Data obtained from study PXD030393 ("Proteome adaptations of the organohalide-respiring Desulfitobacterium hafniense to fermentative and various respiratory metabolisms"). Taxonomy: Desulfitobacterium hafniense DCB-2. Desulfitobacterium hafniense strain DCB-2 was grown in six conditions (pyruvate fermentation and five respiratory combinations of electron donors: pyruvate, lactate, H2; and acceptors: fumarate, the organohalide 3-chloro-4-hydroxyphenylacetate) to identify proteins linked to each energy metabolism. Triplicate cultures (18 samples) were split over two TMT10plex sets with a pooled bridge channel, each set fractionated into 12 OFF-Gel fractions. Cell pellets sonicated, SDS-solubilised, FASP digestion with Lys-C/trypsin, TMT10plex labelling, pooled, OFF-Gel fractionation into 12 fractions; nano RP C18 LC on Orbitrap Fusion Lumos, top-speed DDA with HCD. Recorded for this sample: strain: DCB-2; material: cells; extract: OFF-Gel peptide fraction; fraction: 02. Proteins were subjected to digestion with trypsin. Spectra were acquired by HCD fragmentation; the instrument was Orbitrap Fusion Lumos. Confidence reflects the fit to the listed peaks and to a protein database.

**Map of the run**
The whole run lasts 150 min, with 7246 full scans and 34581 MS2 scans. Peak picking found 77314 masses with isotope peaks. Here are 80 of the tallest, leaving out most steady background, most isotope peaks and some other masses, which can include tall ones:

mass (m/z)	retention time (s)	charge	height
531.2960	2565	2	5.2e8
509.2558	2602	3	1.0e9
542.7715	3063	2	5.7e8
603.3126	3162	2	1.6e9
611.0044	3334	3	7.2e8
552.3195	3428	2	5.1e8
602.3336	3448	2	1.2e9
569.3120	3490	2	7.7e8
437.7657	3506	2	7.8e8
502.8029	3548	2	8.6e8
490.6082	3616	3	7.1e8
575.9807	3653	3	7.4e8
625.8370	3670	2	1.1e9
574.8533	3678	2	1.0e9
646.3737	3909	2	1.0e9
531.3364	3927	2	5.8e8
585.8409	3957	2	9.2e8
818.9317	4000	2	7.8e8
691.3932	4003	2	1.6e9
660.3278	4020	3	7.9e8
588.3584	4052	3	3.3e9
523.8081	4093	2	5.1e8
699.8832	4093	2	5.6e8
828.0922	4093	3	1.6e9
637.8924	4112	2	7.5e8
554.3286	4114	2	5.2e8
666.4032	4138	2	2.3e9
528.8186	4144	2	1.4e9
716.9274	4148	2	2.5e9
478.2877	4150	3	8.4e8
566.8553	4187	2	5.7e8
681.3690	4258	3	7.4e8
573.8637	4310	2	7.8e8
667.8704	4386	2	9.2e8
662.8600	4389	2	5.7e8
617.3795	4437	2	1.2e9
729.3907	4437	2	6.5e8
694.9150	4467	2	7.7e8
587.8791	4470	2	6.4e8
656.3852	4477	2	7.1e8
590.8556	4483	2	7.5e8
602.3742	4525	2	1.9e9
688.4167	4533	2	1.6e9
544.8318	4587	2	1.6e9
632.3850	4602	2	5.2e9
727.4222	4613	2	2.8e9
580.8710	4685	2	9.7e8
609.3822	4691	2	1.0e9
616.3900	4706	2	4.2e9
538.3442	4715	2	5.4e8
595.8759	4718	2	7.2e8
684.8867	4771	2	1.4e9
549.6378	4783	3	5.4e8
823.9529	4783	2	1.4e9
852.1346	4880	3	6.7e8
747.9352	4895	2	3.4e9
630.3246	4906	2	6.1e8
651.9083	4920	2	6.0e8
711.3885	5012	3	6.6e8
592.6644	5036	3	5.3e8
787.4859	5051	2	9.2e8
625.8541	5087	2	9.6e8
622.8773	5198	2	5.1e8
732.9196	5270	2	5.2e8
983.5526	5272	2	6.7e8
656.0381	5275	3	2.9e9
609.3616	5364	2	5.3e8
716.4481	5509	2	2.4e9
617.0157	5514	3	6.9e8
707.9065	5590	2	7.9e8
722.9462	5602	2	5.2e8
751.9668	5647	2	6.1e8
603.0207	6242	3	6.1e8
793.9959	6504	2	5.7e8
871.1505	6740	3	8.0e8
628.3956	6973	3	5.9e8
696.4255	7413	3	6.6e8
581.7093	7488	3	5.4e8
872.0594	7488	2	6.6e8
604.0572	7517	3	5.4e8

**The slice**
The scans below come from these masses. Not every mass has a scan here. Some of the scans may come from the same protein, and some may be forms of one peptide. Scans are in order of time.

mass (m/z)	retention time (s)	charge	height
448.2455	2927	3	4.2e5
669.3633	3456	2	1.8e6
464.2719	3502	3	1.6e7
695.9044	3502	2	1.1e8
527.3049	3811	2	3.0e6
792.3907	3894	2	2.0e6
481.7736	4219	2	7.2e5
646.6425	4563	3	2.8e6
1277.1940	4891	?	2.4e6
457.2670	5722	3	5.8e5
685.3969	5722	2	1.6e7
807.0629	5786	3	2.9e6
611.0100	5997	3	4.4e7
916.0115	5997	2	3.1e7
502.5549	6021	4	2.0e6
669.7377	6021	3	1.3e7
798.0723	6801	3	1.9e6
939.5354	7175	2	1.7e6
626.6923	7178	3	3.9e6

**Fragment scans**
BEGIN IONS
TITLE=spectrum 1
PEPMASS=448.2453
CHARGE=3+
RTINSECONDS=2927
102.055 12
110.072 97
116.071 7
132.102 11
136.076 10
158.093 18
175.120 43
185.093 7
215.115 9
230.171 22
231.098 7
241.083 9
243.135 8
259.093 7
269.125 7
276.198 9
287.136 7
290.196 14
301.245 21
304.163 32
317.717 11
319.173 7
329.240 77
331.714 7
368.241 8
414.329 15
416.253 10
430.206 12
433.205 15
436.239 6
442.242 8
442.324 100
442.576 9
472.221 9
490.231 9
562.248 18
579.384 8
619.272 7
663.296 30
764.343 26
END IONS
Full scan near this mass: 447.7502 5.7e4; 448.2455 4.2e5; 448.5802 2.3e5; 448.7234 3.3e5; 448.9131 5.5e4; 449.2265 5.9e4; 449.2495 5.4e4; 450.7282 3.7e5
Likeliest peptide: [TMT6plex]-VIHTTEEER (0.99)
Identified fragments: 102.06 Imm-E | 110.07 Imm-H | 158.09 y1-17 | 175.12 y1 | 230.17 cleaved tag | 231.10 TE internal | 241.08 EE-18 internal | 259.09 EE internal | 287.14 y2-17 | 290.20 b3(2+) | 301.25 a1 | 304.16 y2 | 329.24 b1 | 331.71 b4-18(2+) | 414.33 a2 | 433.21 y3 | 442.24 prec-18(3+) | 442.32 b2 | 442.58 prec-18(3+) isotope | 562.25 y4 | 579.38 b3 | 663.30 y5 | 764.34 y6

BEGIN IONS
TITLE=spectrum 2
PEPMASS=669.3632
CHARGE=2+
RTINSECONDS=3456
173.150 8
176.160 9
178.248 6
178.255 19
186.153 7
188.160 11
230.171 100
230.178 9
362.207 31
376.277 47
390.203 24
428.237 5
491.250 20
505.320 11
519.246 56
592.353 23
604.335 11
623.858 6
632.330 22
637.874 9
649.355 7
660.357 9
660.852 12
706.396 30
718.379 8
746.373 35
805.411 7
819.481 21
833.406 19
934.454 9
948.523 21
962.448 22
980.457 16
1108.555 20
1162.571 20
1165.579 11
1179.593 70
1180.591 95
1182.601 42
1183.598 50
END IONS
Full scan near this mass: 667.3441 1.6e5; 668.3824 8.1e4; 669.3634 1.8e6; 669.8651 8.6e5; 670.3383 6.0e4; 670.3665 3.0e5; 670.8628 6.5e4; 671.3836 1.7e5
Likeliest peptide: [TMT6plex]-C[Carbamidomethyl]ELNSEK[TMT6plex] (0.99)
Identified fragments: 230.17 cleaved tag | 362.21 a1 | 376.28 y1 | 390.20 b1 | 491.25 a2 | 505.32 y2 | 519.25 b2 | 592.35 y3 | 604.34 a3 | 632.33 b3 | 660.36 prec-18(2+) | 660.85 prec-17(2+) | 706.40 y4 | 718.38 a4 | 746.37 b4 | 805.41 a5 | 819.48 y5 | 833.41 b5 | 934.45 a6 | 948.52 y6 | 962.45 b6

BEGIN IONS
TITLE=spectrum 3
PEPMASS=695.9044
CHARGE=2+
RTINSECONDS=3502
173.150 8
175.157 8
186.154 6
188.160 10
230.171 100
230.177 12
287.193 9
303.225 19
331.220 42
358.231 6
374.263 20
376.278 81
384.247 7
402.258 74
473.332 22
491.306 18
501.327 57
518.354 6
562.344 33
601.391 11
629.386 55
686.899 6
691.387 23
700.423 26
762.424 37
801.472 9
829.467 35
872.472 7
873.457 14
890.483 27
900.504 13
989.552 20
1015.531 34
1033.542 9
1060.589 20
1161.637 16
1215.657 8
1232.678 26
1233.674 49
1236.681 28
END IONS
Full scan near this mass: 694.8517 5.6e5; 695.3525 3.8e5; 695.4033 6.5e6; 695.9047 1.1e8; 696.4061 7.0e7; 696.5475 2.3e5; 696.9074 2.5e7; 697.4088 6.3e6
Likeliest peptide: [TMT6plex]-TAVQAEADK[TMT6plex] (0.99)
Identified fragments: 230.17 cleaved tag | 303.23 a1 | 331.22 b1 | 374.26 a2 | 376.28 y1 | 384.25 b2-18 | 402.26 b2 | 473.33 a3 | 491.31 y2 | 501.33 b3 | 562.34 y3 | 601.39 a4 | 629.39 b4 | 686.90 prec-18(2+) | 691.39 y4 | 700.42 b5 | 762.42 y5 | 801.47 a6 | 829.47 b6 | 872.47 y6-18 | 873.46 y6-17 | 890.48 y6 | 900.50 b7 | 989.55 y7 | 1015.53 b8 | 1060.59 y8

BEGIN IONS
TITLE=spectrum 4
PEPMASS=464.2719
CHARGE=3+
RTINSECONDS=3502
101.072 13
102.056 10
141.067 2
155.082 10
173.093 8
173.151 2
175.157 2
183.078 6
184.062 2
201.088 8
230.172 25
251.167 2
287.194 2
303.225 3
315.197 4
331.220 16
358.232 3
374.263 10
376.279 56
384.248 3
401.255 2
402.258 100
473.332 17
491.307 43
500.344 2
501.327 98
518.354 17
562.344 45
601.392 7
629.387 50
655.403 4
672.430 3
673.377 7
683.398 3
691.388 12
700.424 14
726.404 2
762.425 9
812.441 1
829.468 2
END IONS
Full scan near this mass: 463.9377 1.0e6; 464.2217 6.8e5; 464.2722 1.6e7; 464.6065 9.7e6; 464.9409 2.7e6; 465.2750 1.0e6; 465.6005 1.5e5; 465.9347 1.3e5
Same neutral mass as scan 3, in a different charge state and at about the same time. Recurring here: scan 3's b4, b5, b6, y1, y2, y3, y4 and y5.
Likeliest peptide: [TMT6plex]-TAVQAEADK[TMT6plex] (0.99)
Identified fragments: 101.07 Imm-Q | 102.06 Imm-E | 173.09 AE-28 internal | 183.08 AE-18 internal | 201.09 AE internal | 230.17 cleaved tag | 303.23 a1 | 331.22 b1 | 374.26 a2 | 376.28 y1 | 384.25 b2-18 | 402.26 b2 | 473.33 a3 | 491.31 y2 | 501.33 b3 | 562.34 y3 | 601.39 a4 | 629.39 b4 | 672.43 a5 | 673.38 y4-18 | 683.40 b5-17 | 691.39 y4 | 700.42 b5 | 762.43 y5 | 812.44 b6-17 | 829.47 b6

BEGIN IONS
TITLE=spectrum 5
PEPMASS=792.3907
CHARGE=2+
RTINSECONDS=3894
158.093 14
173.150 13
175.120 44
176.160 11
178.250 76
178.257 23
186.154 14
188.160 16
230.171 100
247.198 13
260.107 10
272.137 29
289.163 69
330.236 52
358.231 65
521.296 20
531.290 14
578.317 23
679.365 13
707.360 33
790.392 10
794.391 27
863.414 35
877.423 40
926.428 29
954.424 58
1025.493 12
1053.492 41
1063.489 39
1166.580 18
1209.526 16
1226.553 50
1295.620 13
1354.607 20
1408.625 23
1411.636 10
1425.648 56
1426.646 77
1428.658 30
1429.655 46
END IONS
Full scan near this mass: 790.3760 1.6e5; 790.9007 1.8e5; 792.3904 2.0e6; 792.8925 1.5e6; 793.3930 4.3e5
Likeliest peptide: [TMT6plex]-QYGESC[Carbamidomethyl]VLENR (0.99)
Identified fragments: 158.09 y1-17 | 175.12 y1 | 230.17 cleaved tag | 260.11 C[Carbamidomethyl]V internal | 272.14 y2-17 | 289.16 y2 | 330.24 a1 | 358.23 b1 | 521.30 b2 | 531.29 y4 | 578.32 b3 | 679.37 a4 | 707.36 b4 | 790.39 y6 | 794.39 b5 | 877.42 y7 | 926.43 a6 | 954.42 b6 | 1025.49 a7 | 1053.49 b7 | 1063.49 y9 | 1166.58 b8 | 1209.53 y10-17 | 1226.55 y10 | 1295.62 b9

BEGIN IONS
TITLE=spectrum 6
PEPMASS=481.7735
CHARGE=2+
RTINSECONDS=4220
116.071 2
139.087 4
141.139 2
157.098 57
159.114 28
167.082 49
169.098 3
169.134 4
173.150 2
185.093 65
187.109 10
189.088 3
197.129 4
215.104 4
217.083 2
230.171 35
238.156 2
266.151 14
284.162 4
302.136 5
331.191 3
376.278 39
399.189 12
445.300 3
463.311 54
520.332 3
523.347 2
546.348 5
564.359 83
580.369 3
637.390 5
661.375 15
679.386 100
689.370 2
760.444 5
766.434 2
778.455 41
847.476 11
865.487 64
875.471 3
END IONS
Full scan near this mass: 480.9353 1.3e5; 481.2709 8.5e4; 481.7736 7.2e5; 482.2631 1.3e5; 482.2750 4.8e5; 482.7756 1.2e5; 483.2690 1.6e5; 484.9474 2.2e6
Likeliest peptide: unidentified

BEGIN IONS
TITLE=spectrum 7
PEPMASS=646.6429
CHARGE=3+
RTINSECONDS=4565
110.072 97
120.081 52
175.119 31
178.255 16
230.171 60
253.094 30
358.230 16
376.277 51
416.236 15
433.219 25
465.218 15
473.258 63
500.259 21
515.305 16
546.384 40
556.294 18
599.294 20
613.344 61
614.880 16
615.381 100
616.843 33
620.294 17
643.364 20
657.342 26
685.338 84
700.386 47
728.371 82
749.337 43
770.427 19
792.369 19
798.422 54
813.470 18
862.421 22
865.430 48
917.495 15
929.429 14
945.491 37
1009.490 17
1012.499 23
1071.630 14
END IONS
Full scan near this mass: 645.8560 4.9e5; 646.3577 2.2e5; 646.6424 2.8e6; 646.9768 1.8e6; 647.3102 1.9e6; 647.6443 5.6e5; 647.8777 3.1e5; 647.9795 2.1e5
Likeliest peptide: [TMT6plex]-QDM[Oxidation]ELFHDLM[Oxidation]NQR (0.99)
Identified fragments: 110.07 Imm-H | 120.08 Imm-F | 175.12 y1 | 230.17 cleaved tag | 358.23 b1 | 433.22 y7-64(2+) | 465.22 y7(2+) | 473.26 b2 | 500.26 y4-64 | 556.29 b3-64 | 613.34 y5-64 | 620.29 b3 | 685.34 b4-64 | 728.37 y6-64 | 749.34 b4 | 792.37 y6 | 798.42 b5-64 | 862.42 b5 | 865.43 y7-64 | 929.43 y7 | 945.49 b6-64 | 1009.49 b6 | 1012.50 y8-64

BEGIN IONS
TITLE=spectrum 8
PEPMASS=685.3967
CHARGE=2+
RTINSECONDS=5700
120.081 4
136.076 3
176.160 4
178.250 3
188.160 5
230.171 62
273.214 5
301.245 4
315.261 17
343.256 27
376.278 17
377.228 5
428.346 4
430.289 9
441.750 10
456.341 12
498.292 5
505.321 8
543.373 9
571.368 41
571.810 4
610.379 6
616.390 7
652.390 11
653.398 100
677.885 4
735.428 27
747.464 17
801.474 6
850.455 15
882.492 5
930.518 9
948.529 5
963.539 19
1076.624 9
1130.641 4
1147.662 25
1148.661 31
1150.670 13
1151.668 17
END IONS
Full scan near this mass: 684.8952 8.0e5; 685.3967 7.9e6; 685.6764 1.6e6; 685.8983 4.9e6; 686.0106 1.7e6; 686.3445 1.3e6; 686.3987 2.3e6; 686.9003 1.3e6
Likeliest peptide: [TMT6plex]-LLDM[Oxidation]FEK[TMT6plex] (0.99)
Identified fragments: 120.08 Imm-F | 230.17 cleaved tag | 315.26 a1 | 343.26 b1 | 376.28 y1 | 428.35 a2 | 456.34 b2 | 505.32 y2 | 543.37 a3 | 571.37 b3 | 652.39 y3 | 653.40 prec-64(2+) | 735.43 y4-64 | 801.47 b5-64 | 850.46 y5-64 | 930.52 b6-64 | 963.54 y6-64

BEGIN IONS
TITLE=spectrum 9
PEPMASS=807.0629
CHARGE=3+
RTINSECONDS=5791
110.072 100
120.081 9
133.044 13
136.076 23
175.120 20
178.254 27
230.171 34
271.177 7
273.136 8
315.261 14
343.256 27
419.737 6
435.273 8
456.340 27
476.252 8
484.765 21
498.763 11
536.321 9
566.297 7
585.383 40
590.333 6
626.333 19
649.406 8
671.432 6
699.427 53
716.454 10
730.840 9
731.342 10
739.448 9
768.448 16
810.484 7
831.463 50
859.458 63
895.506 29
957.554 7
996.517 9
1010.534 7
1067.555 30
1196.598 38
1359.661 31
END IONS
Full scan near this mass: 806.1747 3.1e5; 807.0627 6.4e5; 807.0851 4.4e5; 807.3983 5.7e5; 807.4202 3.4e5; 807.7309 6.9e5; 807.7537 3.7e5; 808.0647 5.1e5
Likeliest peptide: [TMT6plex]-IIENC[Carbamidomethyl]HYEGDYM[Oxidation]LTFLR (0.99)
Identified fragments: 110.07 Imm-H | 120.08 Imm-F | 133.04 Imm-C(cam) | 136.08 Imm-Y | 175.12 y1 | 230.17 cleaved tag | 271.18 y2-17 | 315.26 a1 | 343.26 b1 | 435.27 y3 | 456.34 b2 | 498.76 b6(2+) | 536.32 y4 | 585.38 b3 | 649.41 y5 | 671.43 a4 | 699.43 b4 | 730.84 b10(2+) | 731.34 b10(2+) isotope | 831.46 a5 | 859.46 b5 | 895.51 y7-64 | 996.52 b6 | 1010.53 y8-64 | 1067.56 y9-64 | 1196.60 y10-64 | 1359.66 y11-64

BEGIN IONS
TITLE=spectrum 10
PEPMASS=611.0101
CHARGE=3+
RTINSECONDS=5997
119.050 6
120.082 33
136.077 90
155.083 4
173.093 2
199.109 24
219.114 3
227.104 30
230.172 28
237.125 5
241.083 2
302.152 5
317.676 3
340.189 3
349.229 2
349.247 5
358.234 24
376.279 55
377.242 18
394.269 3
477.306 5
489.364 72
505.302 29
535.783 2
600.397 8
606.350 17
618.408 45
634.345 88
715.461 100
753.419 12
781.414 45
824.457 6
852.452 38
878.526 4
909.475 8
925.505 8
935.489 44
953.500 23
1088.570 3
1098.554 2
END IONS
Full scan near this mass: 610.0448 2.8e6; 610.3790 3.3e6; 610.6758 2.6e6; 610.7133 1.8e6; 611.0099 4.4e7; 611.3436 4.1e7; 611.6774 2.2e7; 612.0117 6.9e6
Likeliest peptide: [TMT6plex]-FQEFATYPEIK[TMT6plex] (0.99)
Identified fragments: 120.08 Imm-F | 136.08 Imm-Y | 155.08 AT-18 internal | 173.09 AT internal | 199.11 PE-28 internal | 219.11 FA internal | 227.10 PE internal | 230.17 cleaved tag | 340.19 PEI internal | 349.23 y4-18(2+) | 349.25 a1 | 358.23 y4(2+) | 376.28 y1 | 377.24 b1 | 477.31 a2 | 489.36 y2 | 505.30 b2 | 600.40 y3-18 | 606.35 a3 | 618.41 y3 | 634.35 b3 | 715.46 y4 | 753.42 a4 | 781.41 b4 | 824.46 a5 | 852.45 b5 | 878.53 y5 | 925.51 a6 | 935.49 b6-18 | 953.50 b6 | 1098.55 b7-18

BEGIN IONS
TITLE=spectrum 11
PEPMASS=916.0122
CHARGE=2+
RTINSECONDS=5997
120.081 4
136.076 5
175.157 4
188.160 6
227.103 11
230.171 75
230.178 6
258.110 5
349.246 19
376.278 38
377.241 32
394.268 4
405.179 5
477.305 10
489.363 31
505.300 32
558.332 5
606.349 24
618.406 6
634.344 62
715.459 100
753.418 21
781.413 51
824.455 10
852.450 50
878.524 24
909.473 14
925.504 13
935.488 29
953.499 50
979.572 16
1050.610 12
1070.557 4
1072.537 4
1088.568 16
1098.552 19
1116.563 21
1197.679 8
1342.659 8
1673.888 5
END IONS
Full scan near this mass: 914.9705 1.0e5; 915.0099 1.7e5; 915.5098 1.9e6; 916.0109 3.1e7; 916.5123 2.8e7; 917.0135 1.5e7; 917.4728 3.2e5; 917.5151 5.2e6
Same neutral mass as scan 10, at another charge and at about the same time. The peaks in common include scan 10's b4, b5, b6, y1, y2, y3, y4 and y5.
Likeliest peptide: [TMT6plex]-FQEFATYPEIK[TMT6plex] (0.99)
Identified fragments: 120.08 Imm-F | 136.08 Imm-Y | 227.10 PE internal | 230.17 cleaved tag | 258.11 QE internal | 349.25 a1 | 376.28 y1 | 377.24 b1 | 405.18 QEF internal | 477.31 a2 | 489.36 y2 | 505.30 b2 | 606.35 a3 | 618.41 y3 | 634.34 b3 | 715.46 y4 | 753.42 a4 | 781.41 b4 | 824.46 a5 | 852.45 b5 | 878.52 y5 | 925.50 a6 | 935.49 b6-18 | 953.50 b6 | 979.57 y6 | 1050.61 y7 | 1088.57 a7 | 1098.55 b7-18 | 1116.56 b7 | 1197.68 y8 | 1342.66 b9

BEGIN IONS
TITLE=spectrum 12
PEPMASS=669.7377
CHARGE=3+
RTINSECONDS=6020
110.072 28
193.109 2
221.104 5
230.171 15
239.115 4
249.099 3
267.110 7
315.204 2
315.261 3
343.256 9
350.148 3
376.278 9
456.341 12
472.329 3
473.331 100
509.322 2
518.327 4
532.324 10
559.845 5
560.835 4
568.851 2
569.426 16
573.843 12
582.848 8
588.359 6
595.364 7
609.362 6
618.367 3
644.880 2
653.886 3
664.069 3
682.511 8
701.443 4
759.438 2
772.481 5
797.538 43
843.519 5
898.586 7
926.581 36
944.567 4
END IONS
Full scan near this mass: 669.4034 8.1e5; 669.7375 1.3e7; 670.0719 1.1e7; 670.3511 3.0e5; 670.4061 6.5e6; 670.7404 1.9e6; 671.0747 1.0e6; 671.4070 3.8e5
Likeliest peptide: [TMT6plex]-LLLLDEHTAALDPK[TMT6plex] (0.99)
Identified fragments: 110.07 Imm-H | 221.10 HT-18 internal | 230.17 cleaved tag | 239.12 HT internal | 249.10 EH-18 internal | 267.11 EH internal | 315.26 a1 | 343.26 b1 | 376.28 y1 | 456.34 b2 | 473.33 y2 | 532.32 b7(2+) | 569.43 b3 | 573.84 b8-18(2+) | 582.85 b8(2+) | 588.36 y3 | 609.36 b9-18(2+) | 618.37 b9(2+) | 644.88 b10-18(2+) | 653.89 b10(2+) | 664.07 prec-17(3+) | 682.51 b4 | 701.44 y4 | 772.48 y5 | 797.54 b5 | 843.52 y6 | 898.59 a6 | 926.58 b6 | 944.57 y7

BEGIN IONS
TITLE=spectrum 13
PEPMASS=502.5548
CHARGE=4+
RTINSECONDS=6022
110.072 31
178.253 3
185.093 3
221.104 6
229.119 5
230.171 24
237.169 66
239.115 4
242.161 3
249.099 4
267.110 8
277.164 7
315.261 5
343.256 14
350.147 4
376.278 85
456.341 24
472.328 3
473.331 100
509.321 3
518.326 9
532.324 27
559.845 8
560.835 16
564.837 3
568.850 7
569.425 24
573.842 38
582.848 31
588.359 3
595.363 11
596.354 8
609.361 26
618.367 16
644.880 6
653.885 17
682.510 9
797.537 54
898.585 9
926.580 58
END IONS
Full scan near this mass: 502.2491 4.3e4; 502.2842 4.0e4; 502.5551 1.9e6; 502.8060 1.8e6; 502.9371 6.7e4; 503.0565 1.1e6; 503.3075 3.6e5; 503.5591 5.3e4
Same neutral mass as scan 12, in a different charge state and at about the same time. The peaks in common include that scan's b6, b7(2+), b8(2+), b9(2+), b10(2+), y1, y2 and y3.
Likeliest peptide: [TMT6plex]-LLLLDEHTAALDPK[TMT6plex] (0.99)
Identified fragments: 110.07 Imm-H | 221.10 HT-18 internal | 229.12 LD internal | 230.17 cleaved tag | 237.17 y2(2+) | 239.12 HT internal | 249.10 EH-18 internal | 267.11 EH internal | 315.26 a1 | 343.26 b1 | 376.28 y1 | 456.34 b2 | 473.33 y2 | 532.32 b7(2+) | 569.43 b3 | 573.84 b8-18(2+) | 582.85 b8(2+) | 588.36 y3 | 609.36 b9-18(2+) | 618.37 b9(2+) | 644.88 b10-18(2+) | 653.89 b10(2+) | 682.51 b4 | 797.54 b5 | 898.59 a6 | 926.58 b6

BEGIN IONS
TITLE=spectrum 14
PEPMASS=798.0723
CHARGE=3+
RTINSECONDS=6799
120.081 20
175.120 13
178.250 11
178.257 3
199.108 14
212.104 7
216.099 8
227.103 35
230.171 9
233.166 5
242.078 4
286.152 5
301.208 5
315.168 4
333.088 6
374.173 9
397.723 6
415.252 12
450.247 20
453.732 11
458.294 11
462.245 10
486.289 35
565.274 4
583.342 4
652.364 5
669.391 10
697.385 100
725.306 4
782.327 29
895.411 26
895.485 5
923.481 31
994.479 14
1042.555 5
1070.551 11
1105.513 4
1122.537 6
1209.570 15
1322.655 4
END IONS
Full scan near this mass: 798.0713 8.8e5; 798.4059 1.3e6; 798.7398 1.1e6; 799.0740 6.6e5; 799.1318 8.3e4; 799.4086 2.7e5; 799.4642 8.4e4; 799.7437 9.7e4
Likeliest peptide: [TMT6plex]-ANAPNPEFLSQVLGC[Carbamidomethyl]DFQR (0.99)
Identified fragments: 120.08 Imm-F | 175.12 y1 | 199.11 PE-28 internal | 212.10 PN internal | 216.10 SQ internal | 227.10 PE internal | 230.17 cleaved tag | 286.15 y2-17 | 301.21 b1 | 315.17 SQV internal | 333.09 GC[Carbamidomethyl]D internal | 374.17 PEF internal | 415.25 b2 | 450.25 y3 | 458.29 a3 | 486.29 b3 | 565.27 y4 | 583.34 b4 | 669.39 a5 | 697.39 b5 | 725.31 y5 | 782.33 y6 | 895.41 y7 | 895.49 a7 | 923.48 b7 | 994.48 y8 | 1042.56 a8 | 1070.55 b8 | 1105.51 y9-17 | 1122.54 y9 | 1209.57 y10 | 1322.66 y11

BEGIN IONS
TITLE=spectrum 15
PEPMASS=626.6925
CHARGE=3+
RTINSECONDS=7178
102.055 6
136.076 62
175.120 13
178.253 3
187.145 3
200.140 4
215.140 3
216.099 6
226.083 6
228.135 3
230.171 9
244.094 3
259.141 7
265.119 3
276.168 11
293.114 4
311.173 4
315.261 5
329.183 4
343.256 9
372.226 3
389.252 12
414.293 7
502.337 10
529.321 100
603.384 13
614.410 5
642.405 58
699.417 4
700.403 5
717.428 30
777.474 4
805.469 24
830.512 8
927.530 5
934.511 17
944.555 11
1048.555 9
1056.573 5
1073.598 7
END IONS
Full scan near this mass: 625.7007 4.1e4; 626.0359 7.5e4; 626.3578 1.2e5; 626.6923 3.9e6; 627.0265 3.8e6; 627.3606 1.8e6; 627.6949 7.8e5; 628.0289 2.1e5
Likeliest peptide: [TMT6plex]-IADIYENLNTLITR (0.99)
Identified fragments: 102.06 Imm-E | 136.08 Imm-Y | 175.12 y1 | 187.15 TL-28 internal | 200.14 NL-28 internal | 215.14 TL internal | 216.10 NT internal | 226.08 EN-18 internal | 228.14 NL internal | 230.17 cleaved tag | 244.09 EN internal | 259.14 y2-17 | 265.12 YE-28 internal | 276.17 y2 | 293.11 YE internal | 311.17 LNT-18 internal | 315.26 a1 | 329.18 LNT internal | 343.26 b1 | 372.23 y3-17 | 389.25 y3 | 414.29 b2 | 502.34 y4 | 529.32 b3 | 603.38 y5 | 614.41 a4 | 642.41 b4 | 699.42 y6-18 | 700.40 y6-17 | 717.43 y6 | 777.47 a5 | 805.47 b5 | 830.51 y7 | 927.53 y8-17 | 934.51 b6 | 944.56 y8 | 1048.56 b7 | 1056.57 y9-17 | 1073.60 y9

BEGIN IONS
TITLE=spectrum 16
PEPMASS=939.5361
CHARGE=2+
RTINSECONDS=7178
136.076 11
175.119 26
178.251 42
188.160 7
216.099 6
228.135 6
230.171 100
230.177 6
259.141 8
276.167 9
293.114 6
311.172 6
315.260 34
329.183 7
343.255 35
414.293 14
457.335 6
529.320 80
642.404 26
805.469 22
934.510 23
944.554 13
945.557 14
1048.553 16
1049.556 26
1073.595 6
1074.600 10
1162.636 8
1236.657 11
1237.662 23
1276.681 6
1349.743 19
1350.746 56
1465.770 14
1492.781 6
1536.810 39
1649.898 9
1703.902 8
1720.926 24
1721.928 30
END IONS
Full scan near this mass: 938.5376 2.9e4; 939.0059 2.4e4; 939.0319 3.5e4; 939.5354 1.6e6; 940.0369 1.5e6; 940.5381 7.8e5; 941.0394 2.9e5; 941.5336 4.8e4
Same neutral mass as scan 15, at another charge and at about the same time. The peaks in common include that scan's b4, b5, b6, b7, y1, y2, y8 and y9.
Likeliest peptide: [TMT6plex]-IADIYENLNTLITR (0.99)
Identified fragments: 136.08 Imm-Y | 175.12 y1 | 216.10 NT internal | 228.14 NL internal | 230.17 cleaved tag | 259.14 y2-17 | 276.17 y2 | 293.11 YE internal | 311.17 LNT-18 internal | 315.26 a1 | 329.18 LNT internal | 343.26 b1 | 414.29 b2 | 529.32 b3 | 642.40 b4 | 805.47 b5 | 934.51 b6 | 944.55 y8 | 945.56 y8 isotope | 1048.55 b7 | 1073.60 y9 | 1236.66 y10 | 1349.74 y11

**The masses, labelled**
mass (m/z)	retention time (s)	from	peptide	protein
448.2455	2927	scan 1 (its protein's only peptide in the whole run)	[TMT6plex]-VIHTTEEER	ABC transporter related (B8FUJ6) (rests on one peptide)
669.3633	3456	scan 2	[TMT6plex]-C[Carbamidomethyl]ELNSEK[TMT6plex]	Uncharacterized protein (B8FWC9)
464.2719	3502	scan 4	[TMT6plex]-TAVQAEADK[TMT6plex]	Extracellular solute-binding protein family 3 (B8FZM9)
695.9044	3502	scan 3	[TMT6plex]-TAVQAEADK[TMT6plex]	Extracellular solute-binding protein family 3 (B8FZM9)
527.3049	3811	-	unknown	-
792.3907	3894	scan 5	[TMT6plex]-QYGESC[Carbamidomethyl]VLENR	Uncharacterized protein (B8FWC9)
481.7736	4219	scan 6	unknown	-
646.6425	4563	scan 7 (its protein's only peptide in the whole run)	[TMT6plex]-QDM[Oxidation]ELFHDLM[Oxidation]NQR	Flagellar protein FliT (B8FTS8) (rests on one peptide)
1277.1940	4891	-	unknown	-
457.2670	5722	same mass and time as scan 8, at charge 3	[TMT6plex]-LLDM[Oxidation]FEK[TMT6plex]	ABC transporter related (B8FXD5)
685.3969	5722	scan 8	[TMT6plex]-LLDM[Oxidation]FEK[TMT6plex]	ABC transporter related (B8FXD5)
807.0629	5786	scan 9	[TMT6plex]-IIENC[Carbamidomethyl]HYEGDYM[Oxidation]LTFLR	DUF4317 family protein (B8FUA8)
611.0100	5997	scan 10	[TMT6plex]-FQEFATYPEIK[TMT6plex]	Extracellular solute-binding protein family 3 (B8FZM9)
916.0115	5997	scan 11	[TMT6plex]-FQEFATYPEIK[TMT6plex]	Extracellular solute-binding protein family 3 (B8FZM9)
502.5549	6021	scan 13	[TMT6plex]-LLLLDEHTAALDPK[TMT6plex]	ABC transporter related (B8FXD5)
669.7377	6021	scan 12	[TMT6plex]-LLLLDEHTAALDPK[TMT6plex]	ABC transporter related (B8FXD5)
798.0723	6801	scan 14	[TMT6plex]-ANAPNPEFLSQVLGC[Carbamidomethyl]DFQR	DUF4317 family protein (B8FUA8)
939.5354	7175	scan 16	[TMT6plex]-IADIYENLNTLITR	DUF4317 family protein (B8FUA8)
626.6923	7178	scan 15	[TMT6plex]-IADIYENLNTLITR	DUF4317 family protein (B8FUA8)

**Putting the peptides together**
- Scans 2 and 5: 2 peptides of Uncharacterized protein (Dhaf_2715, B8FWC9). These scans cover residues 3-13 and 24-30 of its 76 residues.
- Scans 3, 4, 10 and 11: 2 peptides of Extracellular solute-binding protein family 3 (Dhaf_1043, B8FZM9). These scans cover residues 178-186 and 193-203 of its 278 residues.
- Scans 8, 12 and 13: 2 peptides of ABC transporter related (Dhaf_2830, B8FXD5). These scans cover residues 169-182 and 244-250 of its 267 residues.
- Scans 9, 14, 15 and 16: 3 peptides of DUF4317 family protein (Dhaf_2494, B8FUA8). These scans cover residues 111-127, 219-237 and 263-276 of its 387 residues.